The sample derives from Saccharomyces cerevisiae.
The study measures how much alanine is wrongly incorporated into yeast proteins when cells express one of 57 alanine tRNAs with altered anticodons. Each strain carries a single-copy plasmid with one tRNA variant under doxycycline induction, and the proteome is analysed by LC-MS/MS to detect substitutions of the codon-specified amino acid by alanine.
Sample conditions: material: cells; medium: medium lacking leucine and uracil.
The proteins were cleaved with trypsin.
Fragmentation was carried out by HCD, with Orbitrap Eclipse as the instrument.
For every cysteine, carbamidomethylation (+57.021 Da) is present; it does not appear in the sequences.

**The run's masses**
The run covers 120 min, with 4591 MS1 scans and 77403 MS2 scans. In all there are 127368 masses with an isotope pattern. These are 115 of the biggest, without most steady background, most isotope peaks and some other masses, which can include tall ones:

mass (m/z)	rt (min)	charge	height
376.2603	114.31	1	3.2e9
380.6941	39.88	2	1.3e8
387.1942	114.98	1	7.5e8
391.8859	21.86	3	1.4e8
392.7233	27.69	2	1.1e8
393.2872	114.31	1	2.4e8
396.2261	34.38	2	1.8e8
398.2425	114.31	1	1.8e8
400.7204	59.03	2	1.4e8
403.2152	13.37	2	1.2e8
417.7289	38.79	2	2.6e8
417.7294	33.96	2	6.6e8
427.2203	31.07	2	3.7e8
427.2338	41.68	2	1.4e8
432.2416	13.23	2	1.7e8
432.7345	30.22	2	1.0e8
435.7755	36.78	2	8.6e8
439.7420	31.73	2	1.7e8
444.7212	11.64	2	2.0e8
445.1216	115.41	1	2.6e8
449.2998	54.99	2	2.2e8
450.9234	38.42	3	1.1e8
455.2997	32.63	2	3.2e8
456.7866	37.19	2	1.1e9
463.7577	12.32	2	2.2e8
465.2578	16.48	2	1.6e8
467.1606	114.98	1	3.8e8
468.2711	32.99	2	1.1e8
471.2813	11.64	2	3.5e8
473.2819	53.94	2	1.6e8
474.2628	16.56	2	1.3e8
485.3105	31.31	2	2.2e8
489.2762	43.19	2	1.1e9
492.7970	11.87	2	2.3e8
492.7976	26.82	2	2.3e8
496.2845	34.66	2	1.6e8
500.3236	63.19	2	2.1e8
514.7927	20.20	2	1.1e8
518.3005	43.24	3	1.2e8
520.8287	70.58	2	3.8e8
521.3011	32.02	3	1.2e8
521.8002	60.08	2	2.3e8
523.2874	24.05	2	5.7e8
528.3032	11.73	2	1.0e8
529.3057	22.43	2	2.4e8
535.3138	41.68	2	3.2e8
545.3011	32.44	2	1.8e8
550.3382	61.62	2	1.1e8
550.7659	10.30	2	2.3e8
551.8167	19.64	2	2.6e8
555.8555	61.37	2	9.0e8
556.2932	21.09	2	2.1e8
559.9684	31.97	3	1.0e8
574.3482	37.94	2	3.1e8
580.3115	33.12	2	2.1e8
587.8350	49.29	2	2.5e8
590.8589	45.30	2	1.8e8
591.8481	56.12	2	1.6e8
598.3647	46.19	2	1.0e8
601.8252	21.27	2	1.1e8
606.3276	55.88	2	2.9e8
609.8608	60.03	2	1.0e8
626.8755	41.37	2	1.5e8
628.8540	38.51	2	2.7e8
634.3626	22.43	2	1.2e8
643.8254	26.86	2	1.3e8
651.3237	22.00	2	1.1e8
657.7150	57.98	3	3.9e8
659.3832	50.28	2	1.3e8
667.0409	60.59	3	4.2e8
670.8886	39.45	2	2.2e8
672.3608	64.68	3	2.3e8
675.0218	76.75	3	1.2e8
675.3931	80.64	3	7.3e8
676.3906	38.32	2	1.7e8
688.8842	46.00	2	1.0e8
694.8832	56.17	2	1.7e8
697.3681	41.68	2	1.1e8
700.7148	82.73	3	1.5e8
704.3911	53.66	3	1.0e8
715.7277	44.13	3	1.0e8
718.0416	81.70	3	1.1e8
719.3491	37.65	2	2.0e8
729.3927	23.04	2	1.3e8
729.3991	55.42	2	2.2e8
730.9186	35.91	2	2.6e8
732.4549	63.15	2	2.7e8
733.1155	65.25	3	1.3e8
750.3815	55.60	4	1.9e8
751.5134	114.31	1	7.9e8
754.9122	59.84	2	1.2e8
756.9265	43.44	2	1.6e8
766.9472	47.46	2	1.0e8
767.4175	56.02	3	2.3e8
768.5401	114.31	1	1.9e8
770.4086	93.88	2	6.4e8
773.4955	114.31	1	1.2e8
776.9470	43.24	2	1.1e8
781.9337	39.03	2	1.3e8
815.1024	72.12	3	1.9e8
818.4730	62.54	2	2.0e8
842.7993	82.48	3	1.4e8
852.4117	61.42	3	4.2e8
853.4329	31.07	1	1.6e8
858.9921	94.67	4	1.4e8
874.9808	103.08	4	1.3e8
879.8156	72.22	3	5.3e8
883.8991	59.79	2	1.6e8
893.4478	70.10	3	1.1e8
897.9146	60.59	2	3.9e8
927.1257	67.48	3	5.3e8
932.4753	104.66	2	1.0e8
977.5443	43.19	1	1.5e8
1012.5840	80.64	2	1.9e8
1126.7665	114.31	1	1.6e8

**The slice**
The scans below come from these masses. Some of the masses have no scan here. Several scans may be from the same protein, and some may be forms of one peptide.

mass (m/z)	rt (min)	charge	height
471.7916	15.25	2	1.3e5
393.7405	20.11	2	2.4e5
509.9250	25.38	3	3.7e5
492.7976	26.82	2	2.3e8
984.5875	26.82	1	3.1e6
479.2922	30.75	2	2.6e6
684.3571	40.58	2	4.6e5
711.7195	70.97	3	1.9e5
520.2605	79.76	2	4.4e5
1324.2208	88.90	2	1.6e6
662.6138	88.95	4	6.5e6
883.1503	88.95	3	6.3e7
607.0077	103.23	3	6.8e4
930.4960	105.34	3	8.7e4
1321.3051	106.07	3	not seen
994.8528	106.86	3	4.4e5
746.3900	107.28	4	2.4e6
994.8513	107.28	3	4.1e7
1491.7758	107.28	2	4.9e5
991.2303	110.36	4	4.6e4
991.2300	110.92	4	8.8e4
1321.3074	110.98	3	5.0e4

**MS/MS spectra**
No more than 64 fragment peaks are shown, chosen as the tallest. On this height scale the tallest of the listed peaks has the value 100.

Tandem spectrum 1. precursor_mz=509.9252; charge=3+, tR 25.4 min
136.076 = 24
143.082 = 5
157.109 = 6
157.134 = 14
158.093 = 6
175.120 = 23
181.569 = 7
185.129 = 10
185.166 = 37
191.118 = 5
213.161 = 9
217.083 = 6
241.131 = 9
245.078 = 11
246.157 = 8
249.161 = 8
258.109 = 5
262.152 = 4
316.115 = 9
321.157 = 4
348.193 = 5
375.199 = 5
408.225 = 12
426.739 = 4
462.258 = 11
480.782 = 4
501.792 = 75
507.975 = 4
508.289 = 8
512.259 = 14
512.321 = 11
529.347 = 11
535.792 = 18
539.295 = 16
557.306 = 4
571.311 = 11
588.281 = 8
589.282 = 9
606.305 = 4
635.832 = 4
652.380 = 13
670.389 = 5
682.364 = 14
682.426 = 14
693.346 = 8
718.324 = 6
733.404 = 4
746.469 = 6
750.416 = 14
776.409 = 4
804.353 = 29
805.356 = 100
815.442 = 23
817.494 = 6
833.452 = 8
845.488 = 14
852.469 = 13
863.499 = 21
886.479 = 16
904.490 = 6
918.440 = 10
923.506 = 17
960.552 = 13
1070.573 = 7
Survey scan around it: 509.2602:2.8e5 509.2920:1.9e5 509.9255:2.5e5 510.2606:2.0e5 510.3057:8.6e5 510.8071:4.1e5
Identified fragments: y1 +R 175.12; y2 +A 246.16; y3 +E 375.20; y4 +H 512.26; y5 +K(+42.01) 682.36; y6 +K(+42.01) 852.47; y6 2+ 426.74; y7 +A 923.51; y7 2+ 462.26; y8 +F 1070.57; y8 2+ 535.79; y9 2+ +A 571.31; y10 2+ +E 635.83; y11 2+ +D 693.35; b2 +AA 143.08; b3 +D 258.11; y1-H2O 157.11; y1-NH3 158.09; internal ADE 316.12
Candidate sequences:
1. AADEAFAK(+42.01)K(+42.01)HEAR (confidence 90%)
Protein: Ribosome-associated molecular chaperone SSB2 (SSB2, P40150) (or a close relative)

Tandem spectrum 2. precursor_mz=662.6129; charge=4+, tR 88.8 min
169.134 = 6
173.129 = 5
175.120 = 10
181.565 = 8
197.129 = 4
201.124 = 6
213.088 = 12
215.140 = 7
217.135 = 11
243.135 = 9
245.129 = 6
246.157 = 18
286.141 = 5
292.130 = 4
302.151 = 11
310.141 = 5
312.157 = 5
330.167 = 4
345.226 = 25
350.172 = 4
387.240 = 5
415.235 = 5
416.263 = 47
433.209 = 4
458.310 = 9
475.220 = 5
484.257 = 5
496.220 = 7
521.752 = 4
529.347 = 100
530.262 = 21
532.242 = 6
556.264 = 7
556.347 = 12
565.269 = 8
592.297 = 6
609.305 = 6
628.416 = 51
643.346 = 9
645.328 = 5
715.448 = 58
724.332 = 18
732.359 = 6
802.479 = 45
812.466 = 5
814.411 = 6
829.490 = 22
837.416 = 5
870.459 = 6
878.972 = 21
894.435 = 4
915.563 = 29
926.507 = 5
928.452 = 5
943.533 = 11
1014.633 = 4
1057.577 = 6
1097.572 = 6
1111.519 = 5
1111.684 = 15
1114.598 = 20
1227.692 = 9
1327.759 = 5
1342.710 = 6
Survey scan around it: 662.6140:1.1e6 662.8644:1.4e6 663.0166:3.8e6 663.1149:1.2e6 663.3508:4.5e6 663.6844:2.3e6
Identified fragments: y1 +R 175.12; y2 +K(+42.01) 345.23; y3 +L 458.31; y4 +K(+42.01) 628.42; y5 +S 715.45; y6 +S 802.48; y7 +L 915.56; y8 +V 1014.63; y9 +P 1111.68; y9 2+ 556.35; y11 +TD 1327.76; b2 +LE 243.14; b3 +S 330.17; b5 +YV 592.30; b3-H2O 312.16; b4-H2O 475.22; b6-H2O 645.33; b7-H2O 732.36; a2 215.14; internal SYV 350.17
Candidate sequences:
1. LESYVASIEQTVTDPVLSSK(+42.01)LK(+42.01)R (confidence 90%)
Protein: Ribosome-associated molecular chaperone SSB2 (SSB2, P40150) (or a close relative)

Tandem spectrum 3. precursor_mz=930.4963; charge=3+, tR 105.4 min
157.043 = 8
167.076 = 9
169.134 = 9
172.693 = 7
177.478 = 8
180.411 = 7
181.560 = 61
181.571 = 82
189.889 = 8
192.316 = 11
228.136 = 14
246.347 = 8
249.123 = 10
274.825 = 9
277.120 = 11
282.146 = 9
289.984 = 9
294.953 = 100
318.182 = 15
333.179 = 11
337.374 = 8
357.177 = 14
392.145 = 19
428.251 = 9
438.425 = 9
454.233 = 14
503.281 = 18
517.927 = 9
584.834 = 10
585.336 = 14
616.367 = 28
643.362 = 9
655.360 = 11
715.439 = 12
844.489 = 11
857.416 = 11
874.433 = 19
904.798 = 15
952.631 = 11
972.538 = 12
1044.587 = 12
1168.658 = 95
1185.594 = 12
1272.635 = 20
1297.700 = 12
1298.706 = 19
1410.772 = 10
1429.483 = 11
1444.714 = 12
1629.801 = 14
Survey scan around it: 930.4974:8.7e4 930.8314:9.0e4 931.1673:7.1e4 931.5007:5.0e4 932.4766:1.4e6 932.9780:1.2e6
Identified fragments: y3 +DAK 333.18; y4 +K(+42.01) 503.28; y5 +L 616.37; y6 +V 715.44; y8 +EQ 972.54; y10 +PV 1168.66; y10 2+ 584.83; y11 +E 1297.70; y12 +L 1410.77; b2 +FE 277.12; b3 +D 392.15; b8 874.43; b8-NH3 857.42; a2 249.12; internal VEQ 357.18; internal PVEQ 454.23; y10 2+ 13C 585.34; y11 13C 1298.71
Candidate sequences:
1. FEDLNAALFK(+42.01)STLEPVEQVLK(+42.01)DAK (confidence 35%)
Protein: Ribosome-associated molecular chaperone SSB2 (SSB2, P40150) (or a close relative), if the peptide is right

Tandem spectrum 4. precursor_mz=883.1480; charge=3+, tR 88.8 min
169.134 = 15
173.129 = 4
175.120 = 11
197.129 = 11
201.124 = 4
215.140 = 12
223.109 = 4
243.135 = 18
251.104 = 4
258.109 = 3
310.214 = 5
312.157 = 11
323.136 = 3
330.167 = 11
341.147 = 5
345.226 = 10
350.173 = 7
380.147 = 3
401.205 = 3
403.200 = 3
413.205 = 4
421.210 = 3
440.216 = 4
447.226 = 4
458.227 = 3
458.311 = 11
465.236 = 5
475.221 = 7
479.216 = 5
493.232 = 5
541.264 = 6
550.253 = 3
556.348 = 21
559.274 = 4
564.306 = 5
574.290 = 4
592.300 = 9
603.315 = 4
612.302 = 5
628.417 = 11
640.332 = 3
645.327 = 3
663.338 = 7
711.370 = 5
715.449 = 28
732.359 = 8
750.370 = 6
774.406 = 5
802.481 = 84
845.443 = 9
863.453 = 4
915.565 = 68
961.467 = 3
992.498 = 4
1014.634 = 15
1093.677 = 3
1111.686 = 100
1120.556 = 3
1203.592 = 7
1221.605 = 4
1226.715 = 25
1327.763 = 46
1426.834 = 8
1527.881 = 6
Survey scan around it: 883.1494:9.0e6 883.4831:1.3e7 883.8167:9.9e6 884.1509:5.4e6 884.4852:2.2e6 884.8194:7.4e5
Same neutral mass as scan 2, at another charge and at about the same time. The peaks in common include that scan's y4, y5, y6, y7, y8, y9, y9 2+ and y11.
Identified fragments: y1 +R 175.12; y2 +K(+42.01) 345.23; y3 +L 458.31; y4 +K(+42.01) 628.42; y5 +S 715.45; y6 +S 802.48; y7 +L 915.57; y8 +V 1014.63; y9 +P 1111.69; y9 2+ 556.35; y10 +D 1226.72; y11 +T 1327.76; y12 +V 1426.83; y13 +T 1527.88; b2 +LE 243.14; b3 +S 330.17; b4 +Y 493.23; b5 +V 592.30; b6 +A 663.34; b7 +S 750.37; b8 +I 863.45; b9 +E 992.50; b10 +Q 1120.56; b11 +T 1221.61; y9-H2O 1093.68; b3-H2O 312.16; b4-H2O 475.22; b5-H2O 574.29; b6-H2O 645.33; b7-H2O 732.36; b8-H2O 845.44; b11-H2O 1203.59; a2 215.14; a4 465.24; a5 564.31; internal PV-CO 169.13; internal SI-CO 173.13; internal PV 197.13; internal SI 201.12; internal SY-CO 223.11; internal SY 251.10; internal EQ 258.11; internal PVL 310.21; internal SYV 350.17; internal ESY 380.15; internal ASIE 401.21; internal VTDP 413.21; internal SYVA 421.21; internal SIEQ 458.23; internal ESYV 479.22
Candidate sequences:
1. LESYVASIEQTVTDPVLSSK(+42.01)LK(+42.01)R (confidence 90%)
Protein: Ribosome-associated molecular chaperone SSB2 (SSB2, P40150) (or a close relative)

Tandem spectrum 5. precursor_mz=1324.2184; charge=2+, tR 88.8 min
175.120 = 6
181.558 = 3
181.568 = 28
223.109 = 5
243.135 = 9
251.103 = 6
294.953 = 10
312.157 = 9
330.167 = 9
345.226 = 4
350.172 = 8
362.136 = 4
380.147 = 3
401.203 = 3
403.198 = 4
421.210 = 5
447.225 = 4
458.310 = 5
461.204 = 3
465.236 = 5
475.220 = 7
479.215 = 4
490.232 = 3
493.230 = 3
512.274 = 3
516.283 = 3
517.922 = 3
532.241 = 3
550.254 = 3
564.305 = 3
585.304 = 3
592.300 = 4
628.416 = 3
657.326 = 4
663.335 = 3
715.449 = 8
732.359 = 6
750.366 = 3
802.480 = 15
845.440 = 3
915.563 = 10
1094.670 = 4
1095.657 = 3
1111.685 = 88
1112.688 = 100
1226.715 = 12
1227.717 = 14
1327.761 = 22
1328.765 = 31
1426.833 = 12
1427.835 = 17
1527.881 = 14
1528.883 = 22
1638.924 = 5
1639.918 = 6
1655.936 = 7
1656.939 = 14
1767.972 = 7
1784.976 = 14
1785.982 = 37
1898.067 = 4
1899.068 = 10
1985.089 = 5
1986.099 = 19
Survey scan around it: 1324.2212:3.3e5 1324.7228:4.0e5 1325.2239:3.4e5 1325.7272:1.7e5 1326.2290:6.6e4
The same neutral mass as scan 4, in a different charge state and at about the same time. The peaks in common include scan 4's y5, y6, y7, y9, y10, y11, y12 and y13.
Identified fragments: y1 +R 175.12; y2 +K(+42.01) 345.23; y3 +L 458.31; y4 +K(+42.01) 628.42; y5 +S 715.45; y6 +S 802.48; y7 +L 915.56; y9 +PV 1111.69; y10 +D 1226.72; y11 +T 1327.76; y12 +V 1426.83; y13 +T 1527.88; y14 +Q 1655.94; y15 +E 1784.98; y16 +I 1898.07; y17 +S 1985.09; b2 +LE 243.14; b3 +S 330.17; b4 +Y 493.23; b5 +V 592.30; b6 +A 663.34; b7 +S 750.37; y9-NH3 1094.67; y14-NH3 1638.92; b3-H2O 312.16; b4-H2O 475.22; b7-H2O 732.36; b8-H2O 845.44; a4 465.24; a5 564.31; internal SY-CO 223.11; internal SY 251.10; internal SYV 350.17; internal ESY-H2O 362.14; internal ESY 380.15; internal ASIE 401.20; internal SYVA 421.21; internal ESYV 479.22; y9 13C 1112.69; y10 13C 1227.72; y11 13C 1328.77; y12 13C 1427.84; y13 13C 1528.88; y14-NH3 13C 1639.92; y14 13C 1656.94
Candidate sequences:
1. LESYVASIEQTVTDPVLSSK(+42.01)LK(+42.01)R (confidence 90%)
Protein: Ribosome-associated molecular chaperone SSB2 (SSB2, P40150) (or a close relative)

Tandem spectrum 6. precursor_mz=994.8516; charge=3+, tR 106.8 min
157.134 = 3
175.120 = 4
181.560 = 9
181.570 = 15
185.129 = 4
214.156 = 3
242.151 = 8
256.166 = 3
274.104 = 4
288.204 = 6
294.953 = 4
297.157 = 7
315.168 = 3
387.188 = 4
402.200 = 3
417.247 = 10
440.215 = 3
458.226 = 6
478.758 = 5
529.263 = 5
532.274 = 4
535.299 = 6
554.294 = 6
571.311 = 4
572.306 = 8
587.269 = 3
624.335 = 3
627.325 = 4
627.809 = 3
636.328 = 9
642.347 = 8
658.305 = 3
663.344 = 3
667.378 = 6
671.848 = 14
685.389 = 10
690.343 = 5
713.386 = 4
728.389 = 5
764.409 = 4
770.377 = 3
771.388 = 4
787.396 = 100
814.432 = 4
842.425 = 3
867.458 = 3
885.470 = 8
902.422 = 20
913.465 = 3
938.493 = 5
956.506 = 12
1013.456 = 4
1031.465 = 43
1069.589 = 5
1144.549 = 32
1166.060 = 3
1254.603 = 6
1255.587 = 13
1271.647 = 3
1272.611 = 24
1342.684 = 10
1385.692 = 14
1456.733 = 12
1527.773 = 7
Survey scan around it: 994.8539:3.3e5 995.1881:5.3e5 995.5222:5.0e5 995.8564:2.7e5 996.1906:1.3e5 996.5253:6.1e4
Identified fragments: y1 +R 175.12; y2 +L 288.20; y3 +E 417.25; y4 +D 532.27; y6 +SA 690.34; y7 +P 787.40; y8 +D 902.42; y9 +E 1031.47; y10 +I 1144.55; y11 +Q 1272.61; y12 +L 1385.69; y13 +A 1456.73; y14 +A 1527.77; b3 +GSK(+42.01) 315.17; b4 +S 402.20; b5 +K(+42.01) 572.31; b6 +I 685.39; b7 +E 814.43; b8 +A 885.47; b9 +A 956.51; b9 2+ 478.76; b10 +L 1069.59; b10 2+ 535.30; b12 +SD 1271.65; b12 2+ 636.33; b13 +A 1342.68; b13 2+ 671.85; b14 2+ +L 728.39; y7-NH3 770.38; y9-H2O 1013.46; y11-NH3 1255.59; b3-H2O 297.16; b5-H2O 554.29; b6-H2O 667.38; b8-H2O 867.46; b9-H2O 938.49; b12-H2O 2+ 627.33; internal AL-CO 157.13; internal AL 185.13; internal LQ-CO 214.16; internal LQ 242.15; internal AAL 256.17; internal SDA 274.10; internal ALSD 387.19
Candidate sequences:
1. GSK(+42.01)SK(+42.01)IEAALSDALAALQIEDPSADELR (confidence 85%)
Protein: Ribosome-associated molecular chaperone SSB2 (SSB2, P40150) (or a close relative)

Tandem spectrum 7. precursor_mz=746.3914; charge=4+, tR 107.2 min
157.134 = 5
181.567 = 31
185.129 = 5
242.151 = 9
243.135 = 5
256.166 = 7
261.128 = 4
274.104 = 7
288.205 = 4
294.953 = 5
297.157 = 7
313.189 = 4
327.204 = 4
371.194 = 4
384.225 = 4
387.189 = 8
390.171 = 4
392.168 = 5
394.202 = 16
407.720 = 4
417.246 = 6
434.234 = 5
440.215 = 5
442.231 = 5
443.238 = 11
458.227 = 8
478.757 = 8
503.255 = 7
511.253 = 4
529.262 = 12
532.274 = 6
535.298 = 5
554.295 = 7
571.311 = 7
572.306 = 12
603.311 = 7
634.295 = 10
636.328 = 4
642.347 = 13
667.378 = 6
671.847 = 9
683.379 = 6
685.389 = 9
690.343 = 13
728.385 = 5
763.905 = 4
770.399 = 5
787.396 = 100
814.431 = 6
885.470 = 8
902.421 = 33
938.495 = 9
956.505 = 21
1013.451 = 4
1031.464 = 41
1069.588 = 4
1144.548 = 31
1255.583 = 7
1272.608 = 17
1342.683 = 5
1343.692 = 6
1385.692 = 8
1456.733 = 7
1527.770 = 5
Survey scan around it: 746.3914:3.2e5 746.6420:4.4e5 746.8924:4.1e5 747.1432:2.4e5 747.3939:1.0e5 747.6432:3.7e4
The same neutral mass as scan 6, in a different charge state and at about the same time. Shared peaks include scan 6's y7, y8, y9, y10, y11, y12, y13 and y14.
Identified fragments: y2 +LR 288.21; y3 +E 417.25; y4 +D 532.27; y5 +A 603.31; y6 +S 690.34; y7 +P 787.40; y7 2+ 394.20; y8 +D 902.42; y9 +E 1031.46; y10 +I 1144.55; y11 +Q 1272.61; y12 +L 1385.69; y13 +A 1456.73; y14 +A 1527.77; b5 572.31; b6 +I 685.39; b7 +E 814.43; b7 2+ 407.72; b8 +A 885.47; b8 2+ 443.24; b9 +A 956.51; b9 2+ 478.76; b10 +L 1069.59; b10 2+ 535.30; b12 2+ +SD 636.33; b13 +A 1342.68; b13 2+ 671.85; b14 2+ +L 728.39; b15 2+ +A 763.91; y9-H2O 1013.45; y11-NH3 1255.58; b3-H2O 297.16; b5-H2O 554.30; b6-H2O 667.38; b8-H2O 2+ 434.23; b9-H2O 938.50; internal AL-CO 157.13; internal AL 185.13; internal LQ 242.15; internal IE 243.14; internal AAL 256.17; internal SDA 274.10; internal ALQ 313.19; internal ALAA 327.20; internal QIE 371.19; internal AALQ 384.23; internal ALSD 387.19; b13 13C 1343.69
Candidate sequences:
1. GSK(+42.01)SK(+42.01)IEAALSDALAALQIEDPSADELR (confidence 70%)
2. (+42.01)-GSKSK(+42.01)IEAALSDALAALQIEDPSADELR (confidence 5%)
Protein: Ribosome-associated molecular chaperone SSB2 (SSB2, P40150) (or a close relative), if the peptide is right

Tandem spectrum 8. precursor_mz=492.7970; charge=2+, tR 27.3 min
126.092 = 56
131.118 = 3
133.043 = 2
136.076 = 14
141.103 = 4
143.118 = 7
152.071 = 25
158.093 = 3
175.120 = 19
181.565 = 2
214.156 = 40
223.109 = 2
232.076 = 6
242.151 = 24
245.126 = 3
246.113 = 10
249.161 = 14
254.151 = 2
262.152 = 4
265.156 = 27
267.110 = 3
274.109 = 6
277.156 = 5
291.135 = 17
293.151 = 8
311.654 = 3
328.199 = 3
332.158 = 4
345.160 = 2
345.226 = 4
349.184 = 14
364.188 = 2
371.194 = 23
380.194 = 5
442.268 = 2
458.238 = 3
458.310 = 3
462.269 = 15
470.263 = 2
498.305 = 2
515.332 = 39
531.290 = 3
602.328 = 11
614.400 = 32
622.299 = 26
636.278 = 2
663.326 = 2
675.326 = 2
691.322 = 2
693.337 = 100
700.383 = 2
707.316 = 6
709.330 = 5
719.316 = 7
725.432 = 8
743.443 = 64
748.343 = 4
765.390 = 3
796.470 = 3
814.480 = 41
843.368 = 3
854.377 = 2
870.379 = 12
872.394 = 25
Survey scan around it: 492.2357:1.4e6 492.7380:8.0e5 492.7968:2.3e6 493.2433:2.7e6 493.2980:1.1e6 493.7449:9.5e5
Identified fragments: y1 +R 175.12; y2 +K(+42.01) 345.23; y3 +L 458.31; y4 +G 515.33; y5 +V 614.40; y6 +E 743.44; y7 +A 814.48; b2 +K(+42.01)A 242.15; b3 +E 371.19; b4 +V 470.26; y1-NH3 158.09; y2-NH3 328.20; y4-NH3 498.31; y6-H2O 725.43; y7-H2O 796.47; a1 143.12; a2 214.16; a4 442.27; imm K(ac)-NH3 126.09
Candidate sequences:
1. K(+42.01)AEVGLK(+42.01)R (confidence 90%)
Protein: Ribosome-associated molecular chaperone SSB2 (SSB2, P40150) (or a close relative)

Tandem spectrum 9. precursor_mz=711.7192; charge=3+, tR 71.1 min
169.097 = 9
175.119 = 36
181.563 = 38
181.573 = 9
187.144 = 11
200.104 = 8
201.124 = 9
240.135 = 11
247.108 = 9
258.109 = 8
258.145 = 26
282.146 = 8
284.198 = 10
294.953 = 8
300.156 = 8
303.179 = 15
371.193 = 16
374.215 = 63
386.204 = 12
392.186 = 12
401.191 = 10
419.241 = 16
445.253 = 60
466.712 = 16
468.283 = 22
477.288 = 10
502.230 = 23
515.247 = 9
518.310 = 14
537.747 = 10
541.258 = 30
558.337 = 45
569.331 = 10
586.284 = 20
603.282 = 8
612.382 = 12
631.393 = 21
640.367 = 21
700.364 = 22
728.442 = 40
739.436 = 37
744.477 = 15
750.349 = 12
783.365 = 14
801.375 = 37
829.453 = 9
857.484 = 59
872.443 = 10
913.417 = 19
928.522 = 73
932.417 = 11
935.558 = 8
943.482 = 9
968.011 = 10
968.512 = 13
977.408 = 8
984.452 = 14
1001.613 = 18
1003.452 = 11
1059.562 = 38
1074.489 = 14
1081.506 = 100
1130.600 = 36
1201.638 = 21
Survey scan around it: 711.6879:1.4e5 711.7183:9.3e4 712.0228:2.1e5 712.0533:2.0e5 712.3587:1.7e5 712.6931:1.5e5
Identified fragments: y1 +R 175.12; y2 +Q 303.18; y3 +A 374.22; y5 +ND 603.28; y6 +F 750.35; y7 +Y 913.42; y8 +A 984.45; y9 +P 1081.51; y9 2+ 541.26; b4 569.33; b5 +A 640.37; b6 +V 739.44; b8 2+ +IT 477.29; b8-H2O 935.56; b8-H2O 2+ 468.28; b9-NH3 2+ 518.31; internal AVI 284.20; internal EK(+42.01)A 371.19
Candidate sequences:
1. K(+42.01)VEK(+42.01)AVITVPAYFNDAQR (confidence 90%)
Protein: Ribosome-associated molecular chaperone SSB2 (SSB2, P40150) (or a close relative)

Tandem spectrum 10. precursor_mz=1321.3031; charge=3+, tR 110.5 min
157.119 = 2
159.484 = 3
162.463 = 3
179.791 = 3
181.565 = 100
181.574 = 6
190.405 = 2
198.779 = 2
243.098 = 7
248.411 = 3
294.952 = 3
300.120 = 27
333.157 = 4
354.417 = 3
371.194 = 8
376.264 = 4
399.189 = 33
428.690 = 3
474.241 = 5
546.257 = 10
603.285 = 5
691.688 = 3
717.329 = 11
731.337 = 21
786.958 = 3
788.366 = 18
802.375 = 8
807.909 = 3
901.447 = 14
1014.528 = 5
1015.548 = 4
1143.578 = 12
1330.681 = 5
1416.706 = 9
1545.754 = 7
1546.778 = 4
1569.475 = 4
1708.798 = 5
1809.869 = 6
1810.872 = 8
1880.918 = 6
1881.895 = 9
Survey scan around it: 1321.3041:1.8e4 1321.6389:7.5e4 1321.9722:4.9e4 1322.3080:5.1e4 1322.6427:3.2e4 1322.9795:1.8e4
Identified fragments: y4 474.24; y5 +E 603.29; y6 +N 717.33; y7 +A 788.37; y8 +I 901.45; y9 +I 1014.53; y10 +E 1143.58; y13 +SSV 1416.71; y14 +E 1545.75; y16 +TY 1809.87; y17 +A 1880.92; b2 +(+42.01)-AE 243.10; b3 +G 300.12; b4 +V 399.19; b5 +F 546.26; b7 +QG 731.34; b8 +A 802.38; a4 371.19; internal FQG 333.16; y16 13C 1810.87
Candidate sequences:
1. (+42.01)-AEGVFQGAIGIDLGTTYSCVATYESSVEIIANEQGNR (confidence 99%)
Protein: Ribosome-associated molecular chaperone SSB2 (SSB2, P40150) (or a close relative)

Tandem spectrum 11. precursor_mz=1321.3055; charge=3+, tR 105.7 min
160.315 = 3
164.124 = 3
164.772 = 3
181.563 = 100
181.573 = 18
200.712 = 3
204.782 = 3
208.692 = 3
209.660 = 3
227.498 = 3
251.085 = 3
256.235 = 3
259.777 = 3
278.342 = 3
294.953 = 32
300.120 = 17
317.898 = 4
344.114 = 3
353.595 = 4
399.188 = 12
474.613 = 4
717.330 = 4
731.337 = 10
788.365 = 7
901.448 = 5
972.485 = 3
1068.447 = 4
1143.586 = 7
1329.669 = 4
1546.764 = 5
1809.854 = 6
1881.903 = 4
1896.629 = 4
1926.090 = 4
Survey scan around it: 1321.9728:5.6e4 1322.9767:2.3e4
The same precursor as scan 10, but 5 min earlier. The peaks in common include that scan's b3, b4, b7, y6, y7, y8, y10 and y16.
Identified fragments: y6 717.33; y7 +A 788.37; y8 +I 901.45; y10 +EI 1143.59; y12 +SV 1329.67; y16 1809.85; b3 +(+42.01)-AEG 300.12; b4 +V 399.19; b7 +FQG 731.34; b10 +AIG 972.49
Candidate sequences:
1. (+42.01)-AEGVFQGAIGIDLGTTYSCVATYESSVEIIANEQGNR (confidence 90%)
Protein: Ribosome-associated molecular chaperone SSB2 (SSB2, P40150) (or a close relative)

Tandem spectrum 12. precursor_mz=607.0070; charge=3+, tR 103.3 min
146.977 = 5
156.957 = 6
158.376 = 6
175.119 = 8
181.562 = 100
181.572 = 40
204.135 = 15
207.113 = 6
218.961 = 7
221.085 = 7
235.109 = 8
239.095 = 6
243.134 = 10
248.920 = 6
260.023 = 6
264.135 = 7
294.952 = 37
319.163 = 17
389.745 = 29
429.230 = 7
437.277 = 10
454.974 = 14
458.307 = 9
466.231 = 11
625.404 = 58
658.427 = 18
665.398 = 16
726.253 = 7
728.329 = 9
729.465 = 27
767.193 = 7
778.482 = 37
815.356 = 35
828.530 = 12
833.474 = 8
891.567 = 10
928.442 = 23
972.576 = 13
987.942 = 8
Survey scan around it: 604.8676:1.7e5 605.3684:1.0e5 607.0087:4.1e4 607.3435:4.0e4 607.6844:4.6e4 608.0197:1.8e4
Identified fragments: y2 +GK 204.14; y3 +D 319.16; y4 +F 466.23; y6 +DF 728.33; y7 +S 815.36; y8 +L 928.44; b6 778.48; b6 2+ 389.75; b7 +L 891.57; b7-H2O 2+ 437.28; internal PK(+42.01)VQK(+42.01) 665.40
Candidate sequences:
1. IPK(+42.01)VQK(+42.01)LLSDFFDGK (confidence 70%)
Protein: Ribosome-associated molecular chaperone SSB2 (SSB2, P40150) (or a close relative), if the peptide is right

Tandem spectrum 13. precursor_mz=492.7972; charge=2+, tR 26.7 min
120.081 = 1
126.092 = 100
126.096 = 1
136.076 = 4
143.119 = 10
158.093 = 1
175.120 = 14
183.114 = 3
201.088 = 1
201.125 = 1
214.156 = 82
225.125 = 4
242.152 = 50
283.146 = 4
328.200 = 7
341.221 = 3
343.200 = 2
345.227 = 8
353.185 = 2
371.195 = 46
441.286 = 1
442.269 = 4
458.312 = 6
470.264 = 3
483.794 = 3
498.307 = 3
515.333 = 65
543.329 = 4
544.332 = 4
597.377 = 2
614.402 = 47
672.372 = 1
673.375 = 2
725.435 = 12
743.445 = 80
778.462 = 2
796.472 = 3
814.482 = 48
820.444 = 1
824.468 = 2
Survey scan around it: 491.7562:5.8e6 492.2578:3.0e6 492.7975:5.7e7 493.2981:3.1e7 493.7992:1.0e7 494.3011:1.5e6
The same precursor as scan 8. Shared peaks include that scan's b4, y1, y2, y3, y4, y5, y6 and y7.
Identified fragments: y1 +R 175.12; y2 +K(+42.01) 345.23; y3 +L 458.31; y4 +G 515.33; y5 +V 614.40; y6 +E 743.45; y7 +A 814.48; b2 +K(+42.01)A 242.15; b3 +E 371.20; b4 +V 470.26; y1-NH3 158.09; y2-NH3 328.20; y3-NH3 441.29; y4-NH3 498.31; y5-NH3 597.38; y6-H2O 725.44; y7-H2O 796.47; b2-NH3 225.13; b3-H2O 353.19; a1 143.12; a2 214.16; a3 343.20; a4 442.27; parent-H2O 2+ 483.79; internal AE 201.09; internal GLK(+42.01) 341.22; imm K(ac)-NH3 126.09
Candidate sequences:
1. K(+42.01)AEVGLK(+42.01)R (confidence 90%)
Protein: Ribosome-associated molecular chaperone SSB2 (SSB2, P40150) (or a close relative)

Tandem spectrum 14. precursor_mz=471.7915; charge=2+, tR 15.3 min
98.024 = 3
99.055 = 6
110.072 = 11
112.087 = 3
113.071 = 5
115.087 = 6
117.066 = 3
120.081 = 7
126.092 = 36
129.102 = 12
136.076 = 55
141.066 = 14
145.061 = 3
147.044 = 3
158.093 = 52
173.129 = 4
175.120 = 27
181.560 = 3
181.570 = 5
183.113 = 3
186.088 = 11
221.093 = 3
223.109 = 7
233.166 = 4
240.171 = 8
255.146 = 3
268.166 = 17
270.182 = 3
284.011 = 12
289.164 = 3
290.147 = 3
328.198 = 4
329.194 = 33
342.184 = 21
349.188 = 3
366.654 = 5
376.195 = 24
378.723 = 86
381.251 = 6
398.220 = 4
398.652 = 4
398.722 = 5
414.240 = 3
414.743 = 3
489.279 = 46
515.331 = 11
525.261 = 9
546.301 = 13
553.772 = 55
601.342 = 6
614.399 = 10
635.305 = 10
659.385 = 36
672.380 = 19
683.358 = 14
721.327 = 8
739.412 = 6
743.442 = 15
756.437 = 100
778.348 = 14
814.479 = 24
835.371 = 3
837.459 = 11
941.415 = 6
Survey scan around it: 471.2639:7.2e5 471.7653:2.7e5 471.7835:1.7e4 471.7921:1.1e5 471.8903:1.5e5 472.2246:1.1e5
Against scan 8, this peptide measures about 42.01 Da lighter. Recurring here: that scan's y1, y4, y5, y6 and y7.
Identified fragments: y1 +R 175.12; y4 +GLK(+42.01) 515.33; y5 +V 614.40; y6 +E 743.44; y7 +A 814.48; y1-NH3 158.09; y2-NH3 328.20; b2-NH3 183.11; imm R-NH3 112.09; imm K(ac)-NH3 126.09
Candidate sequences:
1. KAEVGLK(+42.01)R (confidence 90%)
Protein: Ribosome-associated molecular chaperone SSB2 (SSB2, P40150) (or a close relative)

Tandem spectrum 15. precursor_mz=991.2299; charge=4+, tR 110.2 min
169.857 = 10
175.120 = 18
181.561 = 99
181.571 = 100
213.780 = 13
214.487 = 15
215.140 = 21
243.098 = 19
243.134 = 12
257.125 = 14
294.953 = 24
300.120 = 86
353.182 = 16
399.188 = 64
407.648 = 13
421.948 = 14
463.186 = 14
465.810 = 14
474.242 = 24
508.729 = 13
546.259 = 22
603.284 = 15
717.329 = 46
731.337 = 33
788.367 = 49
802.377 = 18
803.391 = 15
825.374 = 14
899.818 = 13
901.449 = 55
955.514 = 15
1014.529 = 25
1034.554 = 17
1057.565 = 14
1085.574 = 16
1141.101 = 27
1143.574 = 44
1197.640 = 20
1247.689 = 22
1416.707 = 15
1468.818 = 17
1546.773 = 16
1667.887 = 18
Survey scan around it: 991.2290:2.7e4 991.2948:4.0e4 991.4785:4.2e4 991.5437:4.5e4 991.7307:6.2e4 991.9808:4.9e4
The same neutral mass as scan 10, at another charge and at about the same time. Recurring here: that scan's y4, y5, y6, y7, y8, y9, y10 and y13.
Identified fragments: y1 +R 175.12; y4 +QGN 474.24; y5 +E 603.28; y6 +N 717.33; y7 +A 788.37; y8 +I 901.45; y9 +I 1014.53; y10 +E 1143.57; y13 +SSV 1416.71; b2 +(+42.01)-AE 243.10; b3 +G 300.12; b4 +V 399.19; b5 +F 546.26; b7 +QG 731.34; b8 +A 802.38; b11 +IGI 1085.57; a11 1057.57; internal EI-CO 215.14; internal EI 243.13; internal QGA 257.13
Candidate sequences:
1. (+42.01)-AEGVFQGAIGIDLGTTYSCVATYESSVEIIANEQGNR (confidence 90%)
Protein: Ribosome-associated molecular chaperone SSB2 (SSB2, P40150) (or a close relative)

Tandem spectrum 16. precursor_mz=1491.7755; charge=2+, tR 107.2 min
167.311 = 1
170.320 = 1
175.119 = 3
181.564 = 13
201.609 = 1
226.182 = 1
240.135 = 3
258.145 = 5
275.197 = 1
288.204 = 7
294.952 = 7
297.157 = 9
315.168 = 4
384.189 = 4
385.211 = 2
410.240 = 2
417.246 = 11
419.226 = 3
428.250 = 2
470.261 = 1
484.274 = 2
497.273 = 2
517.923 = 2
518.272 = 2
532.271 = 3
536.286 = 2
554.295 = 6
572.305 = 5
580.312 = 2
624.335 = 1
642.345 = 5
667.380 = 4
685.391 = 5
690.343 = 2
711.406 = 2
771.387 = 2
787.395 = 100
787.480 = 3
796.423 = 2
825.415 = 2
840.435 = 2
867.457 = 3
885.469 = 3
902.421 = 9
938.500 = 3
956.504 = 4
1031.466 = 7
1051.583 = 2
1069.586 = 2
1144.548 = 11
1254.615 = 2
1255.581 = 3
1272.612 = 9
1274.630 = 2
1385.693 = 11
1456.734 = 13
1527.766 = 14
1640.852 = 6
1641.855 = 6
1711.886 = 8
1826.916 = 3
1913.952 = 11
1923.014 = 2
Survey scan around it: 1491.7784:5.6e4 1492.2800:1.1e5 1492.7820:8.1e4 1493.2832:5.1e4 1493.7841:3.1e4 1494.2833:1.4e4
Same neutral mass as scan 6, in a different charge state and at about the same time. Recurring here: that scan's y7, y8, y9, y10, y11, y12, y13 and y14.
Identified fragments: y1 +R 175.12; y2 +L 288.20; y3 +E 417.25; y4 +D 532.27; y6 +SA 690.34; y7 +P 787.40; y8 +D 902.42; y9 +E 1031.47; y10 +I 1144.55; y11 +Q 1272.61; y12 +L 1385.69; y13 +A 1456.73; y14 +A 1527.77; y15 +L 1640.85; y16 +A 1711.89; y17 +D 1826.92; y18 +S 1913.95; b3 +GSK(+42.01) 315.17; b5 +SK(+42.01) 572.31; b6 +I 685.39; b8 +EA 885.47; b9 +A 956.50; b10 +L 1069.59; y11-NH3 1255.58; b3-H2O 297.16; b4-H2O 384.19; b5-H2O 554.30; b6-H2O 667.38; b7-H2O 796.42; b8-H2O 867.46; b9-H2O 938.50; b10-H2O 1051.58; b12-NH3 1254.62; internal SK(+42.01)-H2O 240.14; internal SK(+42.01) 258.15; internal IEAA 385.21; internal K(+42.01)SK(+42.01)-H2O 410.24; internal K(+42.01)SK(+42.01) 428.25; internal K(+42.01)IEA 484.27; y15 13C 1641.86
Candidate sequences:
1. GSK(+42.01)SK(+42.01)IEAALSDALAALQIEDPSADELR (confidence 90%)
Protein: Ribosome-associated molecular chaperone SSB2 (SSB2, P40150) (or a close relative)

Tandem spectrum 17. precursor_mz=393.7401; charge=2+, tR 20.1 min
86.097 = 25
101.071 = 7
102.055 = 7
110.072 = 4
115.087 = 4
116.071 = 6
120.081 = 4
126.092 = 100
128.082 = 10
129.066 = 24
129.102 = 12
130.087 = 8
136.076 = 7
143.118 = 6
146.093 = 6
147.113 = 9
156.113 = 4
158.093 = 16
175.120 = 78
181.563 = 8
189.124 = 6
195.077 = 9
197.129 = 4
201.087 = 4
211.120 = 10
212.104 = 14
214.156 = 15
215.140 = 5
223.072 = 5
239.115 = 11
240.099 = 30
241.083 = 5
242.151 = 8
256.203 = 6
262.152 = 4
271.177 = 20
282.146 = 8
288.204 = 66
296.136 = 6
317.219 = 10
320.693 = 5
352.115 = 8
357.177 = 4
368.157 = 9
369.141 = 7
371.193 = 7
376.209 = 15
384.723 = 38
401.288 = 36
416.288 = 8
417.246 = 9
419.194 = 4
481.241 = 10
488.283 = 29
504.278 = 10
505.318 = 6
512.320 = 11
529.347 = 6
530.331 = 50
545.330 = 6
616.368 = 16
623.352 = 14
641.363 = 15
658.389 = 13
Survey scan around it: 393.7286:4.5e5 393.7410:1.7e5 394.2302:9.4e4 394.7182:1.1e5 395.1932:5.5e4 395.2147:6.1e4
Compared with scan 8, the neutral mass is about 198.11 Da lighter. Shared peaks include scan 8's b2 and b3. Shifted by that mass: scan 8's y2 to 147.11 (y1 here), y4 to 317.22 (y3 here), y5 to 416.29 (y4 here), y6 to 545.33 (y5 here), y7 to 616.37 (y6 here).
Identified fragments: y1 +K 147.11; y3 +GL 317.22; y4 +V 416.29; y5 +E 545.33; y6 +A 616.37; b2 +K(+42.01)A 242.15; b3 +E 371.19; y1-H2O 129.10; y1-NH3 130.09; a1 143.12; a2 214.16; imm L/I 86.10; imm E 102.06; imm K(ac)-NH3 126.09
Candidate sequences:
1. K(+42.01)AEVGLK (confidence 90%)
Protein: Ribosome-associated molecular chaperone SSB2 (SSB2, P40150) (or a close relative)

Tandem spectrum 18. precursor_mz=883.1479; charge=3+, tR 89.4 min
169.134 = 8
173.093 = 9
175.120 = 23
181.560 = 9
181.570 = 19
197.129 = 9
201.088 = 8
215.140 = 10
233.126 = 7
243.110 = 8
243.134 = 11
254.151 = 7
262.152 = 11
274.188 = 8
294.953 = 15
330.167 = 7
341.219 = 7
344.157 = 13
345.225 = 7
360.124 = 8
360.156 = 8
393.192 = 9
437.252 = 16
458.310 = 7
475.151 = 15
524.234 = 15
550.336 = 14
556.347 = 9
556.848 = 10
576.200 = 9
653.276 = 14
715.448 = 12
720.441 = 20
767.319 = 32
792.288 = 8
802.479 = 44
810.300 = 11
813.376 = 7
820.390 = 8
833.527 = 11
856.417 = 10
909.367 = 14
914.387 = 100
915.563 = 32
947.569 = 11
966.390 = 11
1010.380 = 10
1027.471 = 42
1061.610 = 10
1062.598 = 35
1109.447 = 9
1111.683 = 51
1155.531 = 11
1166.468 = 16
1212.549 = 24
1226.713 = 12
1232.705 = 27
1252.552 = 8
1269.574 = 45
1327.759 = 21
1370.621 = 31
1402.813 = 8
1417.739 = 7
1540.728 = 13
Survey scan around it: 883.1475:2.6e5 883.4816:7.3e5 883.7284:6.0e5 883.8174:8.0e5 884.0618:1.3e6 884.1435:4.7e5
Same precursor as scan 4. Recurring here: scan 4's y3, y5, y6, y7, y9, y9 2+, y10 and y11.
Identified fragments: y1 +R 175.12; y2 +K(+42.01) 345.23; y3 +L 458.31; y5 +SK(+42.01) 715.45; y6 +S 802.48; y7 +L 915.56; y9 +PV 1111.68; y9 2+ 556.35; y10 +D 1226.71; y11 +T 1327.76; b2 +LE 243.13; b3 +S 330.17; a2 215.14; y9 2+ 13C 556.85
Candidate sequences:
1. LESYVASIEQTVTDPVLSSK(+42.01)LK(+42.01)R (confidence 90%)
Protein: Ribosome-associated molecular chaperone SSB2 (SSB2, P40150) (or a close relative)

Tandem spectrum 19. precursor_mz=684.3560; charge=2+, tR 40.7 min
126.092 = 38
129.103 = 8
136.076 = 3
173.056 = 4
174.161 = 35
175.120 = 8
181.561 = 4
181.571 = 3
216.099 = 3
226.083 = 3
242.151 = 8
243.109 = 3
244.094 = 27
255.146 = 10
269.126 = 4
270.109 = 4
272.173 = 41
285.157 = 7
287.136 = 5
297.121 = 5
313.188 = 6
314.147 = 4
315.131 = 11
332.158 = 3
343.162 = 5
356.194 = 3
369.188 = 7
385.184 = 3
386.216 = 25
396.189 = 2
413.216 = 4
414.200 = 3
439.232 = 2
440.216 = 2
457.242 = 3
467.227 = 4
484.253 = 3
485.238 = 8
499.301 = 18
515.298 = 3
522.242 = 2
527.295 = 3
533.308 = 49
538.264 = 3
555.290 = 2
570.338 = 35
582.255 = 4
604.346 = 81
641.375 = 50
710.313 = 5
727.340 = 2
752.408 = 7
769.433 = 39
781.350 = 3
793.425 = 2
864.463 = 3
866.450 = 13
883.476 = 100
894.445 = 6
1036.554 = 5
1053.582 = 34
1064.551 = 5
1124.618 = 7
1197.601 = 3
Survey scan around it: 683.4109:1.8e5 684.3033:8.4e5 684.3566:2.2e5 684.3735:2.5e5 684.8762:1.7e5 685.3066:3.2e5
Identified fragments: y1 +R 175.12; y2 +P 272.17; y3 +N 386.22; y4 +L 499.30; y5 +A 570.34; y6 +A 641.38; y7 +Q 769.43; y8 +N 883.48; y9 +K(+42.01) 1053.58; y9 2+ 527.30; y10 +A 1124.62; b2 +GD 173.06; b3 +A 244.09; b4 +A 315.13; b5 +K(+42.01) 485.24; b7 +NQ 727.34; y2-NH3 255.15; y3-NH3 369.19; y7-NH3 752.41; y8-NH3 866.45; y9-NH3 1036.55; b3-H2O 226.08; b4-H2O 297.12; b5-H2O 467.23; b6-NH3 582.26; b7-NH3 710.31; b8-NH3 781.35; a3 216.10; a4 287.14; a5 457.24; internal AK(+42.01) 242.15; internal NQ 243.11; internal K(+42.01)N 285.16; internal AAK(+42.01) 313.19; internal NQA 314.15; internal AK(+42.01)N 356.19; internal NQAA 385.18; internal K(+42.01)NQ 413.22; internal AK(+42.01)NQ 484.25; imm K(ac)-NH3 126.09
Candidate sequences:
1. GDAAK(+42.01)NQAALNPR (confidence 99%)
Protein: Ribosome-associated molecular chaperone SSB2 (SSB2, P40150) (or a close relative)

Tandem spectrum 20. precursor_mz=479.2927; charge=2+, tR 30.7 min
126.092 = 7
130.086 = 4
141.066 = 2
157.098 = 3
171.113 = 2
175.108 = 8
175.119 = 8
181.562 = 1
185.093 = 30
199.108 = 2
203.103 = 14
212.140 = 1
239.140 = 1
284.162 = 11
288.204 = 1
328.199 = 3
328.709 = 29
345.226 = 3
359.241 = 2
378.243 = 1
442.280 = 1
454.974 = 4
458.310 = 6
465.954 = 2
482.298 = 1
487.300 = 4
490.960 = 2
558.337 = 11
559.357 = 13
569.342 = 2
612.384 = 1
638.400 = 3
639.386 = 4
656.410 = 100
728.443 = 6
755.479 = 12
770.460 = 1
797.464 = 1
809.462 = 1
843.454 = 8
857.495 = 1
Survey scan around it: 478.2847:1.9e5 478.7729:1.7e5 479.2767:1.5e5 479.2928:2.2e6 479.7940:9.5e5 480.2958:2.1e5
Identified fragments: y1 +R 175.12; y2 +K(+42.01) 345.23; y3 +I 458.31; y4 +T 559.36; y5 +P 656.41; y5 2+ 328.71; y6 +V 755.48; y6 2+ 378.24; b2 +TT 203.10; y2-NH3 328.20; y5-H2O 638.40; y5-NH3 639.39; b2-H2O 185.09; b3-H2O 284.16; a2 175.11; internal PT-CO 171.11; internal PT 199.11; internal PTIK(+42.01) 482.30; imm K(ac)-NH3 126.09
Candidate sequences:
1. TTVPTIK(+42.01)R (confidence 99%)
Protein: Ribosome-associated molecular chaperone SSB2 (SSB2, P40150) (or a close relative)

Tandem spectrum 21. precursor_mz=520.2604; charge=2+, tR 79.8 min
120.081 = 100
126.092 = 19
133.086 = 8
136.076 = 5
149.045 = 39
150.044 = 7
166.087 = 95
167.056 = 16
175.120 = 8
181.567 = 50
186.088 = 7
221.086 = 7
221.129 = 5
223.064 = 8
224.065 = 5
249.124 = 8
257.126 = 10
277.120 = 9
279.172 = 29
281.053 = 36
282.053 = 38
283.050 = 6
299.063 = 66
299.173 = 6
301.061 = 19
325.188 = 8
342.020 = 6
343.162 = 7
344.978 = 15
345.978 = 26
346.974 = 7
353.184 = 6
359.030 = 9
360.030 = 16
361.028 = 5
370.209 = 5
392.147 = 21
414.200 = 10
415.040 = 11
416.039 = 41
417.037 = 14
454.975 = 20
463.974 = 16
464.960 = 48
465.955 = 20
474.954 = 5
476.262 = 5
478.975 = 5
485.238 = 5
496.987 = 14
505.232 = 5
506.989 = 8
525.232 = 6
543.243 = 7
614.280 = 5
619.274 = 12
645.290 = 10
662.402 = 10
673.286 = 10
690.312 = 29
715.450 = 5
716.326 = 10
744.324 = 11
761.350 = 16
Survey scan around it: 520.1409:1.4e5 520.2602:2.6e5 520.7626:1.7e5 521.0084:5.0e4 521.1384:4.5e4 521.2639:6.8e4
Identified fragments: y1 +F 166.09; y2 +L 279.17; b2 +FE 277.12; b3 +D 392.15; b4 +L 505.23; b5 +N 619.27; b6 +A 690.31; b7 +A 761.35; b6-NH3 673.29; b7-NH3 744.32; a2 249.12; internal NAA 257.13; internal LNA 299.17; internal DLN 343.16; internal LNAA 370.21; internal DLNA 414.20; imm F 120.08
Candidate sequences:
1. FEDLNAALF (confidence 99%)
Protein: Ribosome-associated molecular chaperone SSB2 (SSB2, P40150) (or a close relative)

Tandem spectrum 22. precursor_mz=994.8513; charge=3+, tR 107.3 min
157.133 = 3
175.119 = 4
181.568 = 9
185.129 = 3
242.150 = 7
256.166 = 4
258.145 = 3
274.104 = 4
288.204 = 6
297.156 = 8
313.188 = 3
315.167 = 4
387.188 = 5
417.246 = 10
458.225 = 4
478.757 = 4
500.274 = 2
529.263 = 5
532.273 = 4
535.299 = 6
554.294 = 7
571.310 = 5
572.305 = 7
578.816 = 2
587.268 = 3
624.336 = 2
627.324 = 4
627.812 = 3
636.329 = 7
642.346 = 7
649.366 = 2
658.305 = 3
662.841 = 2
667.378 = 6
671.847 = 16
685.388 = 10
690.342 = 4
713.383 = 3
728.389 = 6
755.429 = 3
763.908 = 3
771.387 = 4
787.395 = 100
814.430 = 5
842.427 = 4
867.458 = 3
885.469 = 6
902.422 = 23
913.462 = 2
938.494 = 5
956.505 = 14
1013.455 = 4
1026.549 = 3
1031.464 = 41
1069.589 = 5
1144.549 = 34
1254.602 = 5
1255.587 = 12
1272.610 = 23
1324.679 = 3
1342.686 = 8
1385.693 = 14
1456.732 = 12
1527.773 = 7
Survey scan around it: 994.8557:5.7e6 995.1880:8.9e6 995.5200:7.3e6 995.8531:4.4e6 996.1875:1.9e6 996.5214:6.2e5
Same precursor as scan 6. Recurring here: that scan's y7, y8, y9, y10, y11, y12, y13 and y14.
Identified fragments: y1 +R 175.12; y2 +L 288.20; y3 +E 417.25; y4 +D 532.27; y6 +SA 690.34; y7 +P 787.40; y8 +D 902.42; y9 +E 1031.46; y10 +I 1144.55; y11 +Q 1272.61; y12 +L 1385.69; y13 +A 1456.73; y14 +A 1527.77; b3 +GSK(+42.01) 315.17; b5 +SK(+42.01) 572.31; b6 +I 685.39; b7 +E 814.43; b8 +A 885.47; b9 +A 956.51; b9 2+ 478.76; b10 +L 1069.59; b10 2+ 535.30; b11 2+ +S 578.82; b12 2+ +D 636.33; b13 +A 1342.69; b13 2+ 671.85; b14 2+ +L 728.39; b15 2+ +A 763.91; y9-H2O 1013.46; y11-NH3 1255.59; b3-H2O 297.16; b5-H2O 554.29; b6-H2O 667.38; b8-H2O 867.46; b9-H2O 938.49; b12-H2O 2+ 627.32; b12-NH3 2+ 627.81; b13-H2O 1324.68; b13-H2O 2+ 662.84; internal AL-CO 157.13; internal AL 185.13; internal LQ 242.15; internal AAL 256.17; internal SK(+42.01) 258.15; internal SDA 274.10; internal ALQ 313.19; internal ALSD 387.19; internal SK(+42.01)IE 500.27
Candidate sequences:
1. GSK(+42.01)SK(+42.01)IEAALSDALAALQIEDPSADELR (confidence 85%)
Protein: Ribosome-associated molecular chaperone SSB2 (SSB2, P40150) (or a close relative)

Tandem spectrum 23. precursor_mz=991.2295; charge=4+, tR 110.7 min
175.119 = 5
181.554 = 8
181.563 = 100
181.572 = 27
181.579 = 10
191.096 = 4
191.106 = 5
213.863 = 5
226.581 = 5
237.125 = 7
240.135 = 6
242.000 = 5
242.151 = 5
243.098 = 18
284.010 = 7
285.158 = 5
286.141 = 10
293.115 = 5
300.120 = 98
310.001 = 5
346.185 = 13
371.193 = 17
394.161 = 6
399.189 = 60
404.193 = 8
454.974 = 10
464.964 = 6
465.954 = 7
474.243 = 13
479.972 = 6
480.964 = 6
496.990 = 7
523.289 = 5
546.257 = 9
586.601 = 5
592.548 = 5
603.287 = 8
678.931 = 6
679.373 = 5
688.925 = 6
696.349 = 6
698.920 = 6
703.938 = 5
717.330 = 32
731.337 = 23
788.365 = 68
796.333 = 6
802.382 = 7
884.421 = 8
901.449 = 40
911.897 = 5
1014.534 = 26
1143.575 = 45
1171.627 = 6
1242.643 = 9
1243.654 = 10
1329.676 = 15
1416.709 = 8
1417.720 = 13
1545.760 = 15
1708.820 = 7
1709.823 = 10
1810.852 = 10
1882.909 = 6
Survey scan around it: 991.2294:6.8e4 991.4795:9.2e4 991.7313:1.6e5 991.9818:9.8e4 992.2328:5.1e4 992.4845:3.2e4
Same neutral mass as scan 10, in a different charge state and at about the same time. Recurring here: that scan's y5, y6, y7, y8, y9, y10, y13 and y14.
Identified fragments: y1 +R 175.12; y3 +GN 346.19; y4 +Q 474.24; y5 +E 603.29; y6 +N 717.33; y7 +A 788.37; y8 +I 901.45; y9 +I 1014.53; y10 +E 1143.58; y11 +V 1242.64; y12 +S 1329.68; y13 +S 1416.71; y14 +E 1545.76; y15 +Y 1708.82; b2 +(+42.01)-AE 243.10; b3 +G 300.12; b4 +V 399.19; b5 +F 546.26; b7 +QG 731.34; b8 +A 802.38; y8-NH3 884.42; a4 371.19; internal GAI 242.15; internal EGV 286.14; internal YE 293.12; internal TYE 394.16; internal FQGA 404.19; y11 13C 1243.65; y13 13C 1417.72; y15 13C 1709.82
Candidate sequences:
1. (+42.01)-AEGVFQGAIGIDLGTTYSCVATYESSVEIIANEQGNR (confidence 99%)
Protein: Ribosome-associated molecular chaperone SSB2 (SSB2, P40150) (or a close relative)

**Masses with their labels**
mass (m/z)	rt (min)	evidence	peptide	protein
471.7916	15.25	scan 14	KAEVGLK(+42.01)R	SSB2 (or a close relative)
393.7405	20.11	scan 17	K(+42.01)AEVGLK	SSB2 (or a close relative)
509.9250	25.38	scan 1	AADEAFAK(+42.01)K(+42.01)HEAR	SSB2 (or a close relative)
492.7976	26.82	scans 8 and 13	K(+42.01)AEVGLK(+42.01)R	SSB2 (or a close relative)
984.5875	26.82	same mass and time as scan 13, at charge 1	K(+42.01)AEVGLK(+42.01)R	SSB2 (or a close relative)
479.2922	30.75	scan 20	TTVPTIK(+42.01)R	SSB2 (or a close relative)
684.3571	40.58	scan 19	GDAAK(+42.01)NQAALNPR	SSB2 (or a close relative)
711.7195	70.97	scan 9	K(+42.01)VEK(+42.01)AVITVPAYFNDAQR	SSB2 (or a close relative)
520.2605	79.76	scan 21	FEDLNAALF	SSB2 (or a close relative)
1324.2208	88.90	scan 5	LESYVASIEQTVTDPVLSSK(+42.01)LK(+42.01)R	SSB2 (or a close relative)
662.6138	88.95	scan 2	LESYVASIEQTVTDPVLSSK(+42.01)LK(+42.01)R	SSB2 (or a close relative)
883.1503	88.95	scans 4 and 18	LESYVASIEQTVTDPVLSSK(+42.01)LK(+42.01)R	SSB2 (or a close relative)
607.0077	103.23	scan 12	IPK(+42.01)VQK(+42.01)LLSDFFDGK (uncertain)	SSB2 (or a close relative), if the peptide is right
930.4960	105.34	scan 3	FEDLNAALFK(+42.01)STLEPVEQVLK(+42.01)DAK (only a guess)	SSB2 (or a close relative), if the peptide is right
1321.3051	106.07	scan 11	(+42.01)-AEGVFQGAIGIDLGTTYSCVATYESSVEIIANEQGNR	SSB2 (or a close relative)
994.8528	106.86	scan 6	GSK(+42.01)SK(+42.01)IEAALSDALAALQIEDPSADELR	SSB2 (or a close relative)
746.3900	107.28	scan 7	GSK(+42.01)SK(+42.01)IEAALSDALAALQIEDPSADELR (uncertain)	SSB2 (or a close relative), if the peptide is right
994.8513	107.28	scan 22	GSK(+42.01)SK(+42.01)IEAALSDALAALQIEDPSADELR	SSB2 (or a close relative)
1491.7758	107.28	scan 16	GSK(+42.01)SK(+42.01)IEAALSDALAALQIEDPSADELR	SSB2 (or a close relative)
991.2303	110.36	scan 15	(+42.01)-AEGVFQGAIGIDLGTTYSCVATYESSVEIIANEQGNR	SSB2 (or a close relative)
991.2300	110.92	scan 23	(+42.01)-AEGVFQGAIGIDLGTTYSCVATYESSVEIIANEQGNR	SSB2 (or a close relative)
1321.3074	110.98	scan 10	(+42.01)-AEGVFQGAIGIDLGTTYSCVATYESSVEIIANEQGNR	SSB2 (or a close relative)

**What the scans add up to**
- Scans 1, 2, 4, 5, 6, 8, 9, 10, 11, 13, 14, 15, 16, 17, 18, 19, 20, 21, 22 and 23: 10 peptides of Ribosome-associated molecular chaperone SSB2 (SSB2, P40150). These scans cover residues 2-38, 54-66, 140-157, 305-313, 422-429, 531-543 and 546-604 of its 613 residues. Each could also come from a close relative. Scans 3, 7 and 12 may belong here too.